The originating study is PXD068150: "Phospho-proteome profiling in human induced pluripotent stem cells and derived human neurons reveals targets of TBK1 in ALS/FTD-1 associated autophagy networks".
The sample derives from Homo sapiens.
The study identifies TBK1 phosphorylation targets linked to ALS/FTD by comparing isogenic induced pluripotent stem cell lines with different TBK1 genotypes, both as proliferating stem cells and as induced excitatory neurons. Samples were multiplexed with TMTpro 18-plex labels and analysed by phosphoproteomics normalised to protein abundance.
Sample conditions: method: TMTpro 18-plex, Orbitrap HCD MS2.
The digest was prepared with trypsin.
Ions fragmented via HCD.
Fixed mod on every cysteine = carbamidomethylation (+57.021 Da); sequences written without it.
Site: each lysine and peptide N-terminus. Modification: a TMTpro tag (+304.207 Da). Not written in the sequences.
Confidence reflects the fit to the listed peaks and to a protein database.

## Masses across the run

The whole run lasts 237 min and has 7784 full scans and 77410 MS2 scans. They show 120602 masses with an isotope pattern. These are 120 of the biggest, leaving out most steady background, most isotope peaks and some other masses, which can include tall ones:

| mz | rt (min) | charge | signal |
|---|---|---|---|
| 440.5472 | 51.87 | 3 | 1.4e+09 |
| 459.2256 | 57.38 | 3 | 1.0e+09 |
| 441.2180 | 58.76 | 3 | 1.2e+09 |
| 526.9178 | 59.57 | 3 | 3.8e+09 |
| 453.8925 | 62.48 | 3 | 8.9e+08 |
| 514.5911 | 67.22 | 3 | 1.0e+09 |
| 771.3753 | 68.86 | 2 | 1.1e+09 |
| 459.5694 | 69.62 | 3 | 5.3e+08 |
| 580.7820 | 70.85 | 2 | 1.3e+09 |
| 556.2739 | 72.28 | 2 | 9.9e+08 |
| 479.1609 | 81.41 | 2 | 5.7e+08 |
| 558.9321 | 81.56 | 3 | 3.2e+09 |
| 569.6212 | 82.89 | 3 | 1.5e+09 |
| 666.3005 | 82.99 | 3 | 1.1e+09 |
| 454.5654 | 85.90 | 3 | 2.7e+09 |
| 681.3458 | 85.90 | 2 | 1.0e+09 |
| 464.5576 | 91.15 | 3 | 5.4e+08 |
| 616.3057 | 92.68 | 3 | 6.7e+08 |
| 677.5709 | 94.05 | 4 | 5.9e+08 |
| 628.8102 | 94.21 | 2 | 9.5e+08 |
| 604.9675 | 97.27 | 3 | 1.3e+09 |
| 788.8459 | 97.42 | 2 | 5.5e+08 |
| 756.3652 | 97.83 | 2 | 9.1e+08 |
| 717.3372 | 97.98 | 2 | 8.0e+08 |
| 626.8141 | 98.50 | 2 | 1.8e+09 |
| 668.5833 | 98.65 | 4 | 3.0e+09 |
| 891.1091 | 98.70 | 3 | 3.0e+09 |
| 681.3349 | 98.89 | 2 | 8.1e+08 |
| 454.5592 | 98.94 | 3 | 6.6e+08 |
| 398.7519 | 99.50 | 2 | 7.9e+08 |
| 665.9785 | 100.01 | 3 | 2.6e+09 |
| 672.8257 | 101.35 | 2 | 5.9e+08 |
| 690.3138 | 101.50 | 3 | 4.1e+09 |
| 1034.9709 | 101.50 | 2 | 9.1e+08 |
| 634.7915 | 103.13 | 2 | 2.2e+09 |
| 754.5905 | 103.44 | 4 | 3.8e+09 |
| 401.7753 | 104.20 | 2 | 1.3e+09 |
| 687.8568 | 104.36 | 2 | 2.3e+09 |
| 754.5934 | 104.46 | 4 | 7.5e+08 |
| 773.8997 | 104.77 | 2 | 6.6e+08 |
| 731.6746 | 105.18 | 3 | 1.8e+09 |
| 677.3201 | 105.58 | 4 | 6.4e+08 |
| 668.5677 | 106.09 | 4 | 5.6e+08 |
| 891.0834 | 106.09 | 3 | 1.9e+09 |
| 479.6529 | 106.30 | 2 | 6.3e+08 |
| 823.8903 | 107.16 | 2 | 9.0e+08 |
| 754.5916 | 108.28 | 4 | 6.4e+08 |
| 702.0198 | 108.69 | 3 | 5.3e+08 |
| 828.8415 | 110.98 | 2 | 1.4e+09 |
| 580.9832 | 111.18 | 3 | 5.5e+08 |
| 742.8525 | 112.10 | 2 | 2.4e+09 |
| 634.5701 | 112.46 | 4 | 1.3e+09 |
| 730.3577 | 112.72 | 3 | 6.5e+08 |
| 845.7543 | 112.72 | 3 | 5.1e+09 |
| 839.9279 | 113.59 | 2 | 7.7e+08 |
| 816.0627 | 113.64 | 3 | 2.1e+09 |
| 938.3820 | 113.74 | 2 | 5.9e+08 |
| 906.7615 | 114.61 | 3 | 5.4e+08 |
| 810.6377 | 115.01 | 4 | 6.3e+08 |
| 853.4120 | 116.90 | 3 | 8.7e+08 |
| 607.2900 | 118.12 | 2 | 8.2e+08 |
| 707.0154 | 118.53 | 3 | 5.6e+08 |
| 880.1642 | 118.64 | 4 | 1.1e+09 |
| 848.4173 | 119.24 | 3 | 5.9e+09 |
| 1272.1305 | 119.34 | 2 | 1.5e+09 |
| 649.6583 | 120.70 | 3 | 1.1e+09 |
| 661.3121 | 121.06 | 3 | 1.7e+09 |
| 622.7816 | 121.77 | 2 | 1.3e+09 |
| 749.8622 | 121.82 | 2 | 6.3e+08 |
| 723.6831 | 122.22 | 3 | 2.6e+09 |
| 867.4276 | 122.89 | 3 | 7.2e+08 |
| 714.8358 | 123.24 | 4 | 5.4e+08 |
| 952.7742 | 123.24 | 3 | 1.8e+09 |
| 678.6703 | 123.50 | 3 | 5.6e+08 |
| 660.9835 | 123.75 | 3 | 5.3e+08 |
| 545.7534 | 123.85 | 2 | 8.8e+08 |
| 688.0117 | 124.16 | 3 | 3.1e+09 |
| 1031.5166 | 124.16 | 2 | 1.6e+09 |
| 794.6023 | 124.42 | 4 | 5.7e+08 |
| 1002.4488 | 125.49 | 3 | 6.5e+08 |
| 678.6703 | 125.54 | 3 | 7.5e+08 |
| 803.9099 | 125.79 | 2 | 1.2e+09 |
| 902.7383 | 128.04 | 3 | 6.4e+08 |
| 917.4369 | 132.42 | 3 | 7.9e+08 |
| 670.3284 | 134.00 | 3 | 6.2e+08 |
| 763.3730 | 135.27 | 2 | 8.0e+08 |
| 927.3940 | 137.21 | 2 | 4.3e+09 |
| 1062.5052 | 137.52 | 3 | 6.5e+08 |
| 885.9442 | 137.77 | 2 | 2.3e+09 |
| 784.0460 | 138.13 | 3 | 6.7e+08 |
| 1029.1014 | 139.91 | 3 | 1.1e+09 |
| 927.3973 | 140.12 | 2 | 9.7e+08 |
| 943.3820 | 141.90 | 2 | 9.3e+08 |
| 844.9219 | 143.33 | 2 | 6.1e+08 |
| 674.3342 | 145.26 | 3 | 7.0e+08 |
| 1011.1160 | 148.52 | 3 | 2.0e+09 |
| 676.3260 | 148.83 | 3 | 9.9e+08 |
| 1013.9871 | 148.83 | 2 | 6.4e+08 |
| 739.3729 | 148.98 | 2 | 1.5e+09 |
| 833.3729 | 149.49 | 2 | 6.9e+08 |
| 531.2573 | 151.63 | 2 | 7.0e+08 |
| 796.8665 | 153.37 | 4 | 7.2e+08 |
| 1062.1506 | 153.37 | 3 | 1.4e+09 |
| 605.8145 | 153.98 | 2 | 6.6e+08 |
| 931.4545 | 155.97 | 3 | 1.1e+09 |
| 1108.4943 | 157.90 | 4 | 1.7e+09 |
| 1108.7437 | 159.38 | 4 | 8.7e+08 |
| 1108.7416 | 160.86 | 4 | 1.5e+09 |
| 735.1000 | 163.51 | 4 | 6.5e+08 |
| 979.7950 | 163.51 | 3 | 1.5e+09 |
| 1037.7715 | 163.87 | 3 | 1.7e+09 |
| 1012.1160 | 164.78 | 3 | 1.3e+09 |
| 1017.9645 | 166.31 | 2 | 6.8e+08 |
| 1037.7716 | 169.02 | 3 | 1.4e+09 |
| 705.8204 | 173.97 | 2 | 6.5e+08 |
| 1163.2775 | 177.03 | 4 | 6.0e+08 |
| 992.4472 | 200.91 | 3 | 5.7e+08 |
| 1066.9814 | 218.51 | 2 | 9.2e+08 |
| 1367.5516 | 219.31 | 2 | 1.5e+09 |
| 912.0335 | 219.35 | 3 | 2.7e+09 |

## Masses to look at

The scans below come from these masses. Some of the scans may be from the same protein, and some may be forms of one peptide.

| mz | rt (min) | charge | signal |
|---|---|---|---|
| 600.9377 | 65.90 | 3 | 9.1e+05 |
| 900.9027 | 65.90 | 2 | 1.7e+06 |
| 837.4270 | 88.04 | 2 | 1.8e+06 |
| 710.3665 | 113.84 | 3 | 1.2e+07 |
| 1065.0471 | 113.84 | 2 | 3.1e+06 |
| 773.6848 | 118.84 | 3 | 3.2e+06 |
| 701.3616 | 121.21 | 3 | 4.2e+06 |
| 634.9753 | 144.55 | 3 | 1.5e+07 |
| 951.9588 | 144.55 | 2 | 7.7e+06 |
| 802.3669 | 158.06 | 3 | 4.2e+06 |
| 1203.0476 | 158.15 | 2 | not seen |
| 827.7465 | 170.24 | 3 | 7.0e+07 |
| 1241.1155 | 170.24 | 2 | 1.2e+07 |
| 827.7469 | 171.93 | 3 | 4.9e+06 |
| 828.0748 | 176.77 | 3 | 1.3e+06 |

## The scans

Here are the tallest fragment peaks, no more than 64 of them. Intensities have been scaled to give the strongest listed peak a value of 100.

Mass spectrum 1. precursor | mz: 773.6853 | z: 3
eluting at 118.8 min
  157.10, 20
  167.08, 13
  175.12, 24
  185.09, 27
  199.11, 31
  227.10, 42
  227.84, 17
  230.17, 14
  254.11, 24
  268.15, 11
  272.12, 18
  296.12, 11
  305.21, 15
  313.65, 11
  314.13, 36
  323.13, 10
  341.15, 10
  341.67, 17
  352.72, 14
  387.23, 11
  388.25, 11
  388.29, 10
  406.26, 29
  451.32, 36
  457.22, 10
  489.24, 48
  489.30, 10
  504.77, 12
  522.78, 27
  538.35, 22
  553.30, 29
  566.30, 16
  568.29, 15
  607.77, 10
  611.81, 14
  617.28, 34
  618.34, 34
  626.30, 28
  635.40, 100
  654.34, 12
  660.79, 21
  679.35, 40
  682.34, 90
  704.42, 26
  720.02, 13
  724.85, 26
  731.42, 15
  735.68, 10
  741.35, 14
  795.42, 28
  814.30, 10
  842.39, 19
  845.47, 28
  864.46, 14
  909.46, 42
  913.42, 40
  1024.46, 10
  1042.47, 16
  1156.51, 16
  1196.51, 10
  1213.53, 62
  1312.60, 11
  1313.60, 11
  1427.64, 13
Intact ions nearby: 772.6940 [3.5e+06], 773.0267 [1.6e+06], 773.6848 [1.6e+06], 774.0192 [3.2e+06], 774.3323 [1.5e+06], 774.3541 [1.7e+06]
Matches:
1) TM[Oxidation]ELNVGNEAS[Phospho]FHGQER	99%
Source protein: Telomere-associated protein RIF1 (RIF1, Q5UIP0)
Annotated peaks:
y1: 175.12
cleaved tag: 305.21
y5²⁺: 313.65
b1: 406.26
y8-H3PO4²⁺: 457.22
y4: 489.24
b2-CH4SO: 489.30
b2: 553.30
b3-CH4SO: 618.34
y5: 626.30
a3: 654.34
b3: 682.34
b4-CH4SO: 731.42
b4: 795.42
y7-H3PO4: 842.39
b5-CH4SO: 845.47
b5: 909.46
y8-H3PO4: 913.42
y9-H3PO4: 1042.47
y10-H3PO4: 1156.51
y11-H3PO4: 1213.53
y12-H3PO4: 1312.60
y12-H3PO4+i: 1313.60

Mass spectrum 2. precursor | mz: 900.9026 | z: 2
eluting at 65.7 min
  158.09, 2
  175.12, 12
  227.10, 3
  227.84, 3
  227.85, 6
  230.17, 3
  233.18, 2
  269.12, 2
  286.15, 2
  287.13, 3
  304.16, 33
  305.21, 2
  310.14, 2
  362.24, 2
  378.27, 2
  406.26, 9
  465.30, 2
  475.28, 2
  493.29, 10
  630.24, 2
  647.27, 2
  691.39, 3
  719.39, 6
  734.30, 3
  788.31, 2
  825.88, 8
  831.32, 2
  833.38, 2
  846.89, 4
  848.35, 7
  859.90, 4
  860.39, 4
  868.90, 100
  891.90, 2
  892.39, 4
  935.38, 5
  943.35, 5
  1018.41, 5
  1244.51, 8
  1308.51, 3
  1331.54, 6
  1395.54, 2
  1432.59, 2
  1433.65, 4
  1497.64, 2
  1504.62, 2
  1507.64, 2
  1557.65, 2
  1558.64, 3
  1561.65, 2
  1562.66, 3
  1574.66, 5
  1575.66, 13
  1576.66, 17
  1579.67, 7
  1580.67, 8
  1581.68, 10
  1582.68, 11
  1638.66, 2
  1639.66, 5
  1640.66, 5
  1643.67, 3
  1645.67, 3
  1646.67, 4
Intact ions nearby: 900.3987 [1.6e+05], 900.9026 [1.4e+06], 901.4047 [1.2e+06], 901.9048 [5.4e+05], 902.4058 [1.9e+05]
Matches:
1) TSPEM[Oxidation]SNSNNDER	99%
Source protein: Telomere-associated protein RIF1 (RIF1, Q5UIP0)
Annotated peaks:
y1-NH3: 158.09
y1: 175.12
y2-H2O: 286.15
y2-NH3: 287.13
y2: 304.16
cleaved tag: 305.21
a1: 378.27
b1: 406.26
a2: 465.30
b2-H2O: 475.28
b2: 493.29
y5-NH3: 630.24
y5: 647.27
a4: 691.39
b4: 719.39
y6: 734.30
y7-NH3: 831.32
y7: 848.35
precursor-CH4SO²⁺: 868.90
precursor-H2O²⁺: 891.90
precursor-NH3²⁺: 892.39
y8: 935.38
y9-CH4SO: 1018.41
y11-CH4SO: 1244.51
y11: 1308.51
y12-CH4SO: 1331.54
y12: 1395.54
b11-CH4SO: 1433.65
b11: 1497.64

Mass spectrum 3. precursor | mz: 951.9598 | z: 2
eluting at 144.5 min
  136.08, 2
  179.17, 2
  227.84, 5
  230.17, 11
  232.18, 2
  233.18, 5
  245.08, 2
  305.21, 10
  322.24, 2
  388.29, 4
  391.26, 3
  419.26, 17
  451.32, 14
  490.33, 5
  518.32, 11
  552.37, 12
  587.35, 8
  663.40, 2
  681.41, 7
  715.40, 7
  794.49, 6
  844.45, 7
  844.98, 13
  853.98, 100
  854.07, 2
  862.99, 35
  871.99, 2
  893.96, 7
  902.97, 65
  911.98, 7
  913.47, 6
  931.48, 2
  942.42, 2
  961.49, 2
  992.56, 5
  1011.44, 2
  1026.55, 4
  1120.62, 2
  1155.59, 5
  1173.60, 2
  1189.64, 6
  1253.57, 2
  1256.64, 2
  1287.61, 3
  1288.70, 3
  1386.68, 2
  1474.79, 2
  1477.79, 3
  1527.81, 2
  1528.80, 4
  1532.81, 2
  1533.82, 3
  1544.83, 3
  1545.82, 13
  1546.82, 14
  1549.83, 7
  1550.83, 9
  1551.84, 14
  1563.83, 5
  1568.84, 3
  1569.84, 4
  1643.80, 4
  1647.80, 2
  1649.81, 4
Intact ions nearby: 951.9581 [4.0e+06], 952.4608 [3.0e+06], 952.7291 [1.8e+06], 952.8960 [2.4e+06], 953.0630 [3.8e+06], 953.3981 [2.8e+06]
Matches:
1) NVS[Phospho]QES[Phospho]LETK	99%
Source protein: Telomere-associated protein RIF1 (RIF1, Q5UIP0)
Annotated peaks:
cleaved tag: 305.21
a1: 391.26
b1: 419.26
y1: 451.32
a2: 490.33
b2: 518.32
y2: 552.37
b3-H3PO4: 587.35
y3-H2O: 663.40
y3: 681.41
b4-H3PO4: 715.40
y4: 794.49
b5-H3PO4: 844.45
precursor-H3PO4²⁺: 902.97
b5: 942.42
y5: 961.49
y6-H3PO4: 992.56
b6-H3PO4: 1011.44
y7-H3PO4: 1120.62
b8-H3PO4: 1253.57
y8-H3PO4: 1287.61
y9-H3PO4: 1386.68

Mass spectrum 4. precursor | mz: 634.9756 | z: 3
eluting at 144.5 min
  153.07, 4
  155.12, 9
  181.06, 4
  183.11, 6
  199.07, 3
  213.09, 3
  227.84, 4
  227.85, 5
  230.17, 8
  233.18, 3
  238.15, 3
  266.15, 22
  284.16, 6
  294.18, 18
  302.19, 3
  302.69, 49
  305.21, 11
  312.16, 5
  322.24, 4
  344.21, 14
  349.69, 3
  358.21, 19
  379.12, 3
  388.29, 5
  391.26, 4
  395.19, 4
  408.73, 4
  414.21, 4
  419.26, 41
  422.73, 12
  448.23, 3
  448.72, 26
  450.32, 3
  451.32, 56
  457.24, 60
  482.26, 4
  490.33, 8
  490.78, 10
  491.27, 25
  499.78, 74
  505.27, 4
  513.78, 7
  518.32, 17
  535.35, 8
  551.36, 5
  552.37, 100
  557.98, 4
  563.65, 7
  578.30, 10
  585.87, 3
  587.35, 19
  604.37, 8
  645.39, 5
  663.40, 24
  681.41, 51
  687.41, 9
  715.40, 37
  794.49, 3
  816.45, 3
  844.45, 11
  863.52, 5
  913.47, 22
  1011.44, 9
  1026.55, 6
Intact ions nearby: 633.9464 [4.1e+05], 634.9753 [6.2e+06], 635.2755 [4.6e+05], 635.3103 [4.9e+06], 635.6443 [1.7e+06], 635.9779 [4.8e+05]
The same neutral mass as scan 3, at another charge and at about the same time. The peaks in common include that scan's b1, b2, y1, y2, y3 and y4.
Matches:
1) NVS[Phospho]QES[Phospho]LETK	99%
Source protein: Telomere-associated protein RIF1 (RIF1, Q5UIP0)
Annotated peaks:
cleaved tag: 305.21
a1: 391.26
b1: 419.26
y1: 451.32
a2: 490.33
b2: 518.32
y2: 552.37
b3-H3PO4: 587.35
y3-H2O: 663.40
y3: 681.41
b4-H3PO4: 715.40
y4: 794.49
b5-H3PO4: 844.45
y5-H3PO4: 863.52
b6-H3PO4: 1011.44

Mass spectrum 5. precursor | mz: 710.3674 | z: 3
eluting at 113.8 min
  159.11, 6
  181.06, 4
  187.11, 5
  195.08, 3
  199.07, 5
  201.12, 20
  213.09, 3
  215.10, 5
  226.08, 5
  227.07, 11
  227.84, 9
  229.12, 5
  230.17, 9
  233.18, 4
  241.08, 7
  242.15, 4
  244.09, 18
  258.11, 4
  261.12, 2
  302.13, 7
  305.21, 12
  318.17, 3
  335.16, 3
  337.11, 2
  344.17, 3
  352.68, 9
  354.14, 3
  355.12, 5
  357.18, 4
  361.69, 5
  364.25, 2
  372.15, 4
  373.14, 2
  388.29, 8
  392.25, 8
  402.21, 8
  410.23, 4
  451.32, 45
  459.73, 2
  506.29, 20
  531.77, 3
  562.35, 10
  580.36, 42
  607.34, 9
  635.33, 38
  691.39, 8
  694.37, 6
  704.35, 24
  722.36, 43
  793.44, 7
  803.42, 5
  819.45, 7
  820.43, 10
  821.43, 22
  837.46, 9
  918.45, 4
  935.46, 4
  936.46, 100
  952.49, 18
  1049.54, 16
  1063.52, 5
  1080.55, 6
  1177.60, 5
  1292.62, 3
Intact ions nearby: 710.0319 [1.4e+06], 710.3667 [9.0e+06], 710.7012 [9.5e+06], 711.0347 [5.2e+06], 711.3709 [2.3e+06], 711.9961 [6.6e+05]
Matches:
1) SNESVDIQDQEEK	99%
Source protein: Telomere-associated protein RIF1 (RIF1, Q5UIP0)
Annotated peaks:
internal-SV-CO: 159.11
internal-SV: 187.11
internal-DI-CO: 201.12
internal-VD: 215.10
internal-NE-H2O: 226.08
internal-DI: 229.12
internal-IQ: 242.15
internal-NE: 244.09
internal-QE: 258.11
internal-SVD: 302.13
cleaved tag: 305.21
internal-DQE-H2O: 355.12
internal-DIQ: 357.18
a1: 364.25
internal-QDQ: 372.15
internal-DQE: 373.14
b1: 392.25
y4-H2O²⁺: 410.23
y1: 451.32
b2: 506.29
y6-H2O²⁺: 531.77
y2-H2O: 562.35
y2: 580.36
a3: 607.34
b3: 635.33
y3-H2O: 691.39
a4: 694.37
b4: 722.36
a5: 793.44
b5-H2O: 803.42
y4-H2O: 819.45
y4-NH3: 820.43
b5: 821.43
y4: 837.46
b6-H2O: 918.45
y5-NH3: 935.46
b6: 936.46
y5: 952.49
b7: 1049.54
y6-NH3: 1063.52
y6: 1080.55
b8: 1177.60
b9: 1292.62

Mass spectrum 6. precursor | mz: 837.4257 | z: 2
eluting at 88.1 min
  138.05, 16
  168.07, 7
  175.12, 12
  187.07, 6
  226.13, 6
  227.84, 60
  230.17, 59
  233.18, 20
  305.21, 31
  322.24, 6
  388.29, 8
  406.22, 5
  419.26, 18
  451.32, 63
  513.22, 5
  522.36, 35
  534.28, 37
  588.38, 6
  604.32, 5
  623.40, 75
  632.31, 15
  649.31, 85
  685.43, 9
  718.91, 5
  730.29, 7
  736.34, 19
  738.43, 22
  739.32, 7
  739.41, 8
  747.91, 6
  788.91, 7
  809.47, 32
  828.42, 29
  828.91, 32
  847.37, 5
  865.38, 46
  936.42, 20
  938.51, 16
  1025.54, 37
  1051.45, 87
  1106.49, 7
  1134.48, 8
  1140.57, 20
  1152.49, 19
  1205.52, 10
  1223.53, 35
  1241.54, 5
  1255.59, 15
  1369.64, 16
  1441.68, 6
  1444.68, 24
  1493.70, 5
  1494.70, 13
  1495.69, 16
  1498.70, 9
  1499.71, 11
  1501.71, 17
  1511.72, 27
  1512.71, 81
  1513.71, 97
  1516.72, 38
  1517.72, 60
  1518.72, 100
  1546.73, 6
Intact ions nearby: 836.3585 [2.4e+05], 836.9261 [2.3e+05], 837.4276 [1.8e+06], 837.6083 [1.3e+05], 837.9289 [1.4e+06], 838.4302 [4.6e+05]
Matches:
1) NDDSEADTAK	99%
Source protein: Telomere-associated protein RIF1 (RIF1, Q5UIP0)
Annotated peaks:
internal-AD: 187.07
cleaved tag: 305.21
b1: 419.26
y1: 451.32
y2: 522.36
b2: 534.28
y3: 623.40
b3: 649.31
b4: 736.34
y4: 738.43
y5: 809.47
precursor-H2O²⁺: 828.42
precursor-NH3²⁺: 828.91
b5-H2O: 847.37
b5: 865.38
b6: 936.42
y6: 938.51
y7: 1025.54
b7: 1051.45
b8-H2O: 1134.48
y8: 1140.57
b8: 1152.49
b9-H2O: 1205.52
b9: 1223.53
y9: 1255.59

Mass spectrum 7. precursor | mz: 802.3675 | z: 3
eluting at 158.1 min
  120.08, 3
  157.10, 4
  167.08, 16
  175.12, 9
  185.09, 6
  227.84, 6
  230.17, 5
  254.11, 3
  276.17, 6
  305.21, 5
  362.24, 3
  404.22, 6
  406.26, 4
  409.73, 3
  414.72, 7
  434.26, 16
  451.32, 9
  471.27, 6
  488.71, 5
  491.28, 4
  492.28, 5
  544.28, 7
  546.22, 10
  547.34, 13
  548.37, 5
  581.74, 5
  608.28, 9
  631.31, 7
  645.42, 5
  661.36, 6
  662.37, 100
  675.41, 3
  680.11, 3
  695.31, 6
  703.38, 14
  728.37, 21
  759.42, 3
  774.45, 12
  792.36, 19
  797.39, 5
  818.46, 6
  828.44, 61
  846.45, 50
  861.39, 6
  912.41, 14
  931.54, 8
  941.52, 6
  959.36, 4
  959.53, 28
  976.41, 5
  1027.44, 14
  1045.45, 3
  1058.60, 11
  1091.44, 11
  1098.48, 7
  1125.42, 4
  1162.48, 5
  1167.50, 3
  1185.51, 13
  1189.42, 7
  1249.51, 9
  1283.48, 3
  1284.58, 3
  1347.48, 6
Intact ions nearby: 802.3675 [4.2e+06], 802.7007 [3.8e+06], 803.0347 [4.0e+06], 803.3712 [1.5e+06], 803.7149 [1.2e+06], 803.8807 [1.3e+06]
Matches:
1) ELDPSLVSAN[Deamidated]DS[Phospho]PSGM[Oxidation]QTR	90%
Source protein: Telomere-associated protein RIF1 (RIF1, Q5UIP0)
Annotated peaks:
internal-PS-CO: 157.10
internal-PS-H2O: 167.08
y1: 175.12
internal-PS: 185.09
y2: 276.17
cleaved tag: 305.21
y3: 404.22
a1: 406.26
b1: 434.26
y9-H3PO4²⁺: 488.71
y5-CH4SO: 544.28
y10-H3PO4²⁺: 546.22
b2: 547.34
y11-H3PO4²⁺: 581.74
y5: 608.28
y6-CH4SO: 631.31
b3: 662.37
y6: 695.31
y7-CH4SO: 728.37
b4: 759.42
y7: 792.36
a5: 818.46
b5-H2O: 828.44
b5: 846.45
y8-H3PO4: 861.39
a6: 931.54
b6-H2O: 941.52
y8: 959.36
b6: 959.53
y9-H3PO4: 976.41
b7: 1058.60
y10-H3PO4: 1091.44
y10-CH4SO: 1125.42
y11-H3PO4: 1162.48
y10: 1189.42
y12-H3PO4: 1249.51
y12-CH4SO: 1283.48
y12: 1347.48

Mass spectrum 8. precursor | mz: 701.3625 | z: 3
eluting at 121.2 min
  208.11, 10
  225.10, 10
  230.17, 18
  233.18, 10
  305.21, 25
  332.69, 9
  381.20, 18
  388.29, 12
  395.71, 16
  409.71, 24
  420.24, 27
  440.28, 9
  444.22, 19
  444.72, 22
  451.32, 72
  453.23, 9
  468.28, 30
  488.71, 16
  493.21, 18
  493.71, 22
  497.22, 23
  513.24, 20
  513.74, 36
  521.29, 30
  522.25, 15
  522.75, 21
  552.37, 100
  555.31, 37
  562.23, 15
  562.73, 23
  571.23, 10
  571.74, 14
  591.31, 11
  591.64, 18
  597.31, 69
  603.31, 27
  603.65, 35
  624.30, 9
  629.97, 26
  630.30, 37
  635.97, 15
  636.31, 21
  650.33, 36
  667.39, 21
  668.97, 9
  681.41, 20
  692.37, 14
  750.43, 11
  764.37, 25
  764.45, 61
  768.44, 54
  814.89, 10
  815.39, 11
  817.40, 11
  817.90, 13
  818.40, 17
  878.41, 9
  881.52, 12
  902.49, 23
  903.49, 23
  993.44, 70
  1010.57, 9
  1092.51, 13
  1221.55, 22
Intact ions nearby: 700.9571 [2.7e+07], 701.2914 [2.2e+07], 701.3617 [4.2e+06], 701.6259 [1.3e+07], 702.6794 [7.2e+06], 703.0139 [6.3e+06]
Matches:
1) N[Deamidated]TENNDVEISETK	99%
Source protein: Telomere-associated protein RIF1 (RIF1, Q5UIP0)
Annotated peaks:
cleaved tag: 305.21
b1: 420.24
y1: 451.32
b2: 521.29
y2: 552.37
b3: 650.33
y3: 681.41
y4-H2O: 750.43
b4: 764.37
y4: 768.44
b5: 878.41
y5: 881.52
b6: 993.44
y6: 1010.57
b7: 1092.51
b8: 1221.55

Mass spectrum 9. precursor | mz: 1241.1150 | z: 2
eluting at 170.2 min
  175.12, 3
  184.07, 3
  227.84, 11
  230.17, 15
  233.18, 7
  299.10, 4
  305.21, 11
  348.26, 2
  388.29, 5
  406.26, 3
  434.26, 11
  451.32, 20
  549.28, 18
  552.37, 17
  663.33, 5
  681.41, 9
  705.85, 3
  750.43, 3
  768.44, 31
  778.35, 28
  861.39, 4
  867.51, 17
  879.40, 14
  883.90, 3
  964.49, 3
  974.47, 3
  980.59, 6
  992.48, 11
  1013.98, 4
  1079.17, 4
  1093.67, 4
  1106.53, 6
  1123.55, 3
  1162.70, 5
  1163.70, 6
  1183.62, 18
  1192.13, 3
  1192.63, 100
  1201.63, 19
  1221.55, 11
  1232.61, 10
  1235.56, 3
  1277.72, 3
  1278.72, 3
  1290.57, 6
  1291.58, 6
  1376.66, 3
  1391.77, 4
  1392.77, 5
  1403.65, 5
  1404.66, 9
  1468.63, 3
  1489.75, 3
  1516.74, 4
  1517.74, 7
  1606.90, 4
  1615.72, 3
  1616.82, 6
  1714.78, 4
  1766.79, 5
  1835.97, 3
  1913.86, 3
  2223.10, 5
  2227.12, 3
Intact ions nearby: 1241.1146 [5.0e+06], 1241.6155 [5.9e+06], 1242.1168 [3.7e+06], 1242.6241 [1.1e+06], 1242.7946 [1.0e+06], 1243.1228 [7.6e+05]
Matches:
1) EDNDTINDS[Phospho]LIVSETK	99%
Source protein: Telomere-associated protein RIF1 (RIF1, Q5UIP0)
Annotated peaks:
cleaved tag: 305.21
a1: 406.26
b1: 434.26
y1: 451.32
b2: 549.28
y2: 552.37
b3: 663.33
y3: 681.41
y4-H2O: 750.43
y4: 768.44
b4: 778.35
b5-H2O: 861.39
y5: 867.51
b5: 879.40
a6: 964.49
b6-H2O: 974.47
y6: 980.59
b6: 992.48
y7: 1093.67
b7: 1106.53
y8-H3PO4: 1162.70
y8-H3PO4+i: 1163.70
precursor-H3PO4²⁺: 1192.13
b8: 1221.55
y9-H3PO4: 1277.72
y9-H3PO4+i: 1278.72
b9-H3PO4: 1290.57
b9-H3PO4+i: 1291.58
y10-H3PO4: 1391.77
y10-H3PO4+i: 1392.77
b10-H3PO4: 1403.65
y10: 1489.75
b11-H3PO4: 1516.74

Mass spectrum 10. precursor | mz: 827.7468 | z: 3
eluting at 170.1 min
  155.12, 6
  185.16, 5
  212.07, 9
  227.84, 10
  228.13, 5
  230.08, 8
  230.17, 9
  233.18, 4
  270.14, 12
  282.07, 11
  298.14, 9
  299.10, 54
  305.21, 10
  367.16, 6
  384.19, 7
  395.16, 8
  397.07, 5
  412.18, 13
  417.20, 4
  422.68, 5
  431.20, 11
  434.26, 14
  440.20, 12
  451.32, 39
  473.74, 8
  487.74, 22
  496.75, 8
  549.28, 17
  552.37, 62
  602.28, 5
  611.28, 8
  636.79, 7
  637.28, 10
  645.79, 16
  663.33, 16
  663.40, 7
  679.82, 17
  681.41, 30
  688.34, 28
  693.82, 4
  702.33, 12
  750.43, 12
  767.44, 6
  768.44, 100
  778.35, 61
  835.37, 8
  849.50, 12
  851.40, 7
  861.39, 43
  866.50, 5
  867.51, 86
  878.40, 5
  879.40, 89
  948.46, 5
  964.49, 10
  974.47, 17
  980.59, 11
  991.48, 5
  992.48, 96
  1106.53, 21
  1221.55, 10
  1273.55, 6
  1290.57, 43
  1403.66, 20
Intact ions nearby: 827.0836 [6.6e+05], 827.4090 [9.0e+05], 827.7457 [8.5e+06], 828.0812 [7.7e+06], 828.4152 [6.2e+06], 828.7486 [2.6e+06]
The same neutral mass as scan 9, in a different charge state and at about the same time. The peaks in common include that scan's b7, b8, y1, y2, y3, y4, y5 and y6.
Matches:
1) EDNDTINDS[Phospho]LIVSETK	99%
Source protein: Telomere-associated protein RIF1 (RIF1, Q5UIP0)
Annotated peaks:
internal-IN: 228.13
internal-DN: 230.08
cleaved tag: 305.21
internal-NDS[Phospho]: 397.07
b1: 434.26
y1: 451.32
b2: 549.28
y2: 552.37
b3: 663.33
y3-H2O: 663.40
y3: 681.41
y4-H2O: 750.43
y4: 768.44
b4: 778.35
y5-H2O: 849.50
a5: 851.40
b5-H2O: 861.39
y5: 867.51
b5: 879.40
a6: 964.49
b6-H2O: 974.47
y6: 980.59
b6: 992.48
b7: 1106.53
b8: 1221.55
b9-H3PO4: 1290.57
b10-H3PO4: 1403.66

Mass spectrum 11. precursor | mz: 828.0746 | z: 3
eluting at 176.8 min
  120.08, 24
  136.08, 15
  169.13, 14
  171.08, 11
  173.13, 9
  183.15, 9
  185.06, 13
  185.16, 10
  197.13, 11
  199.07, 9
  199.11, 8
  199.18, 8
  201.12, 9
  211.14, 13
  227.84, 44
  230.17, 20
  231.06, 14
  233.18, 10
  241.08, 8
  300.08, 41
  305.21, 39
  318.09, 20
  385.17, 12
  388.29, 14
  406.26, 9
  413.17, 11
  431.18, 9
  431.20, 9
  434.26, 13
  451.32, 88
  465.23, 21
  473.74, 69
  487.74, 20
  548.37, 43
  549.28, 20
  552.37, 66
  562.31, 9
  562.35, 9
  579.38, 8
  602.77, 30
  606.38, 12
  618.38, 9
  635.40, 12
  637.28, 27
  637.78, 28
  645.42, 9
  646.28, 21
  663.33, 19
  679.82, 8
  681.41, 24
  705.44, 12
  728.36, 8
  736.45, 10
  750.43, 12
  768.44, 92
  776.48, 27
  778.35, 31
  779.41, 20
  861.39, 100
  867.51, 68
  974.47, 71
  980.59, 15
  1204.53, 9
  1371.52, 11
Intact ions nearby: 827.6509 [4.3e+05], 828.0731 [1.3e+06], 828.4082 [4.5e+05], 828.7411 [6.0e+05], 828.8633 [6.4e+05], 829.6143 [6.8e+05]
Relative to scan 10, this peptide measures about 0.98 Da heavier. Recurring here: scan 10's b3, b4, y1, y2, y3, y4, y5 and y6.
Matches:
1) EDNDT[Phospho]IN[Deamidated]DSLIVSETK	90%
Source protein: Telomere-associated protein RIF1 (RIF1, Q5UIP0)
Annotated peaks:
internal-SL-CO: 173.13
internal-SL: 201.12
internal-N[Deamidated]D: 231.06
internal-N[Deamidated]DS-H2O: 300.08
cleaved tag: 305.21
internal-N[Deamidated]DS: 318.09
a1: 406.26
internal-IN[Deamidated]DS: 431.18
b1: 434.26
y1: 451.32
b2: 549.28
y2: 552.37
b3: 663.33
y3: 681.41
y4-H2O: 750.43
y4: 768.44
b4: 778.35
b5-H3PO4: 861.39
y5: 867.51
b6-H3PO4: 974.47
y6: 980.59
b8-H3PO4: 1204.53
b9-H2O: 1371.52

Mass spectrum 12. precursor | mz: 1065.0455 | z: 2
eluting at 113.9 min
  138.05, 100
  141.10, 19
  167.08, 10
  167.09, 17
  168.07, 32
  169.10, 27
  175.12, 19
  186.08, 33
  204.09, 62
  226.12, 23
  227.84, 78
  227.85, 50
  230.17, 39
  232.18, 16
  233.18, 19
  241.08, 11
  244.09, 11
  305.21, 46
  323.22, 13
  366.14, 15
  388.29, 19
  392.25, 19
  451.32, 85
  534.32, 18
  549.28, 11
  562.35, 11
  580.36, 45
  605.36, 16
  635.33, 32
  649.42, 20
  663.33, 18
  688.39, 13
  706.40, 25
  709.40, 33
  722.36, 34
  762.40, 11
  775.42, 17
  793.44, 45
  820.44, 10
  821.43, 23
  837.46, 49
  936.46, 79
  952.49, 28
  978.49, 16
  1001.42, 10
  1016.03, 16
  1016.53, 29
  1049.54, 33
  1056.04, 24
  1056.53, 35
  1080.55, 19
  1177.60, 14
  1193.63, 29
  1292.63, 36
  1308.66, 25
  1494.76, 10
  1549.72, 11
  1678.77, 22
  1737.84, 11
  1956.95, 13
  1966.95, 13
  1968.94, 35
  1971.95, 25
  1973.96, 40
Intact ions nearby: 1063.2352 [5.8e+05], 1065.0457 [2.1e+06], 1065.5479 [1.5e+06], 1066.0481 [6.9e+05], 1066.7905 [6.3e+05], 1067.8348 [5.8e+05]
Same neutral mass as scan 5, in a different charge state and at about the same time. Recurring here: scan 5's b7, b8, b9, y1, y2, y4, y5 and y6.
Matches:
1) SNESVDIQDQEEK	99%
Source protein: Telomere-associated protein RIF1 (RIF1, Q5UIP0)
Annotated peaks:
internal-NE: 244.09
cleaved tag: 305.21
b1: 392.25
y1: 451.32
y2-H2O: 562.35
y2: 580.36
b3: 635.33
y3: 709.40
b4: 722.36
a5: 793.44
y4-NH3: 820.44
b5: 821.43
y4: 837.46
b6: 936.46
y5: 952.49
b7: 1049.54
precursor-H2O²⁺: 1056.04
precursor-NH3²⁺: 1056.53
y6: 1080.55
b8: 1177.60
y7: 1193.63
b9: 1292.63
y8: 1308.66
y10: 1494.76
b11: 1549.72
b12: 1678.77
y12: 1737.84

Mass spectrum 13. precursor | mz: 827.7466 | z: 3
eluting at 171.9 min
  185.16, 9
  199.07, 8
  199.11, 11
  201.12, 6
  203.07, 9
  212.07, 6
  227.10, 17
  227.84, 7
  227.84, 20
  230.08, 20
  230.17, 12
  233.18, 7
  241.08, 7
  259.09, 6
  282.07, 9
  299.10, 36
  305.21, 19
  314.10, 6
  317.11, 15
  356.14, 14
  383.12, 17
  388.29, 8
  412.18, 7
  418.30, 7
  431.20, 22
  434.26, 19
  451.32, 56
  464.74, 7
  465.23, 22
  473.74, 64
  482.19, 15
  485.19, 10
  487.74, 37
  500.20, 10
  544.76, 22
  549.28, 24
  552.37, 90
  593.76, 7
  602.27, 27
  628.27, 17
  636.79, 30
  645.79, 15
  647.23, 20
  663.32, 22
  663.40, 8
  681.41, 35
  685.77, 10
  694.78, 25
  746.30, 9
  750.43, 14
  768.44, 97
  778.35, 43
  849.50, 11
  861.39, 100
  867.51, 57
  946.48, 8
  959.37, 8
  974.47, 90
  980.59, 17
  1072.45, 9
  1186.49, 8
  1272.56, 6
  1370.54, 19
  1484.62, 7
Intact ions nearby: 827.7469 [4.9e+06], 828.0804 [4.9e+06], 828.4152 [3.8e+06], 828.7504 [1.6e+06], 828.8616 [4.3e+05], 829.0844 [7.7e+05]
Same precursor as scan 10, but 2 min later. A modification may sit on another residue here, which would move the fragments between the two sites. Shared peaks include scan 10's b3, b4, y1, y2, y3, y4, y5 and y6.
Matches:
1) EDNDT[Phospho]INDSLIVSETK	99%
Source protein: Telomere-associated protein RIF1 (RIF1, Q5UIP0)
Annotated peaks:
internal-SL: 201.12
internal-DS: 203.07
internal-DN: 230.08
internal-NDS-H2O: 299.10
cleaved tag: 305.21
internal-NDS: 317.11
b1: 434.26
y1: 451.32
b2: 549.28
y2: 552.37
b3: 663.32
y3-H2O: 663.40
y3: 681.41
y4-H2O: 750.43
y4: 768.44
b4: 778.35
y5-H2O: 849.50
b5-H3PO4: 861.39
y5: 867.51
b5: 959.37
b6-H3PO4: 974.47
y6: 980.59
b6: 1072.45
b7: 1186.49
b9-H2O: 1370.54

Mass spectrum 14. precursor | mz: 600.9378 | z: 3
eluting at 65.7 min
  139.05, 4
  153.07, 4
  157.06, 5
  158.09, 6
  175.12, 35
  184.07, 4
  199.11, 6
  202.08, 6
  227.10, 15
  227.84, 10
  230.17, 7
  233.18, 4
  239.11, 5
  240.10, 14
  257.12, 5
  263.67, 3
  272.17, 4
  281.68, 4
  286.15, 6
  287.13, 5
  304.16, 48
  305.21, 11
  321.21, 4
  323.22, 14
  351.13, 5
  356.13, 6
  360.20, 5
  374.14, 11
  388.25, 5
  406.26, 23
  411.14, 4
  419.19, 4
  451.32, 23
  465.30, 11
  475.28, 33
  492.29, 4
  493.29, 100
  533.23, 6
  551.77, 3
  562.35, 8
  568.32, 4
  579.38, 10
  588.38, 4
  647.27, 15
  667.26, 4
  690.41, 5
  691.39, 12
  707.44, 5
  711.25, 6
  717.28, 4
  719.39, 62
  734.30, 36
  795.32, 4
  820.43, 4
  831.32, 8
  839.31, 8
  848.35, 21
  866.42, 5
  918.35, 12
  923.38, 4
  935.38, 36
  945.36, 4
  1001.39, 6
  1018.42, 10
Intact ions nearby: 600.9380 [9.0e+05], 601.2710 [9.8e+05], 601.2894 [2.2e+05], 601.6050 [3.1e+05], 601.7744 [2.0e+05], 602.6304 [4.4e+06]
Same neutral mass as scan 2, at another charge and at about the same time. Recurring here: scan 2's b2, b4, y1, y2, y5, y6, y7 and y8.
Matches:
1) TSPEM[Oxidation]SNSNNDER	99%
Source protein: Telomere-associated protein RIF1 (RIF1, Q5UIP0)
Annotated peaks:
y1-NH3: 158.09
y1: 175.12
internal-SN-H2O: 184.07
internal-PE-CO: 199.11
internal-SN: 202.08
internal-PE: 227.10
y2-H2O: 286.15
y2-NH3: 287.13
y2: 304.16
cleaved tag: 305.21
internal-PEM[Oxidation]-H2O: 356.13
internal-PEM[Oxidation]: 374.14
b1: 406.26
y3: 419.19
a2: 465.30
b2-H2O: 475.28
b2: 493.29
y4: 533.23
a3: 562.35
y5: 647.27
a4: 691.39
y6-NH3: 717.28
b4: 719.39
y6: 734.30
y7-NH3: 831.32
y7: 848.35
b5: 866.42
y8-NH3: 918.35
y8: 935.38
y9-CH4SO: 1018.42

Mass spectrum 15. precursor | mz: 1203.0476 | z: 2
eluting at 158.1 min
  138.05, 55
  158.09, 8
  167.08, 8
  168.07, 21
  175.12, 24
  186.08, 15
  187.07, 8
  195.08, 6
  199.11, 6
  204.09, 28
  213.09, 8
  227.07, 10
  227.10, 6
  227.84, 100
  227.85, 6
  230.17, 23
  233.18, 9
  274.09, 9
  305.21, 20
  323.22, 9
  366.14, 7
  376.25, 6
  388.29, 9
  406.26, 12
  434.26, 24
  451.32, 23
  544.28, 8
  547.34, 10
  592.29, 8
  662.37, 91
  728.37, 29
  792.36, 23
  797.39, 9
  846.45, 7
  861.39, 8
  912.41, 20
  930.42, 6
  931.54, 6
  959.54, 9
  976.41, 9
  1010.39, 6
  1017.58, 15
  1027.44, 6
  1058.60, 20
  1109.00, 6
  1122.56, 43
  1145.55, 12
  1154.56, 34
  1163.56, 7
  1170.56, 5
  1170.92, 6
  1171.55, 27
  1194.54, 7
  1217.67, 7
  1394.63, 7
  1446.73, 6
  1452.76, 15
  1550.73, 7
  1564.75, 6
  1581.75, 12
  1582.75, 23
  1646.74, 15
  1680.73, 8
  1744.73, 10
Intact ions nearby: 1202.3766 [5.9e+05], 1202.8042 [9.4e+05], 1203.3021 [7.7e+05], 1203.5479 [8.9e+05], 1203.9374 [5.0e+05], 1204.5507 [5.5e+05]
Matches:
1) ELDPSLVSANDS[Phospho]PSGM[Oxidation]QTR at M+1	70%
Source protein: Telomere-associated protein RIF1 (RIF1, Q5UIP0), if the peptide is right
Annotated peaks:
y1-NH3: 158.09
y1: 175.12
cleaved tag: 305.21
a1: 406.26
b1: 434.26
y5-CH4SO: 544.28
b2: 547.34
b3: 662.37
y7-CH4SO: 728.37
y7: 792.36
b5: 846.45
y8-H3PO4: 861.39
a6: 931.54
b6: 959.54
y9-H3PO4: 976.41
y9-CH4SO: 1010.39
b7: 1058.60
precursor-CH4SO²⁺: 1170.56

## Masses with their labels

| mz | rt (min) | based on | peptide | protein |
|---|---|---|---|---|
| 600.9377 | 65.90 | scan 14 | TSPEM[Oxidation]SNSNNDER | RIF1 |
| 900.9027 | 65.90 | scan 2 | TSPEM[Oxidation]SNSNNDER | RIF1 |
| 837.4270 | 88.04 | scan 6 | NDDSEADTAK | RIF1 |
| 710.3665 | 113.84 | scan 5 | SNESVDIQDQEEK | RIF1 |
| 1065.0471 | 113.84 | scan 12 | SNESVDIQDQEEK | RIF1 |
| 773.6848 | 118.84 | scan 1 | TM[Oxidation]ELNVGNEAS[Phospho]FHGQER | RIF1 |
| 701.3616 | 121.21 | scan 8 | N[Deamidated]TENNDVEISETK | RIF1 |
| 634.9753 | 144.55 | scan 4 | NVS[Phospho]QES[Phospho]LETK | RIF1 |
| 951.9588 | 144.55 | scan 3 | NVS[Phospho]QES[Phospho]LETK | RIF1 |
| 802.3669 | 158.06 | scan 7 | ELDPSLVSAN[Deamidated]DS[Phospho]PSGM[Oxidation]QTR | RIF1 |
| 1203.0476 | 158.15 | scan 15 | ELDPSLVSANDS[Phospho]PSGM[Oxidation]QTR at M+1 (uncertain) | RIF1, if the peptide is right |
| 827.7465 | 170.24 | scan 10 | EDNDTINDS[Phospho]LIVSETK | RIF1 |
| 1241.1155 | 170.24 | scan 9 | EDNDTINDS[Phospho]LIVSETK | RIF1 |
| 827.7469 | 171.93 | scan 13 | EDNDT[Phospho]INDSLIVSETK | RIF1 |
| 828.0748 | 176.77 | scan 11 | EDNDT[Phospho]IN[Deamidated]DSLIVSETK | RIF1 |

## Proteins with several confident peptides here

- Scans 1, 2, 3, 4, 5, 6, 7, 8, 9, 10, 11, 12, 13 and 14: 8 peptides of Telomere-associated protein RIF1 (RIF1, Q5UIP0). These scans cover residues 1161-1173, 1576-1588, 1751-1763, 1802-1817, 1871-1880, 1916-1932, 1949-1958 and 2150-2168 of its 2472 residues. Scan 15 may belong here too.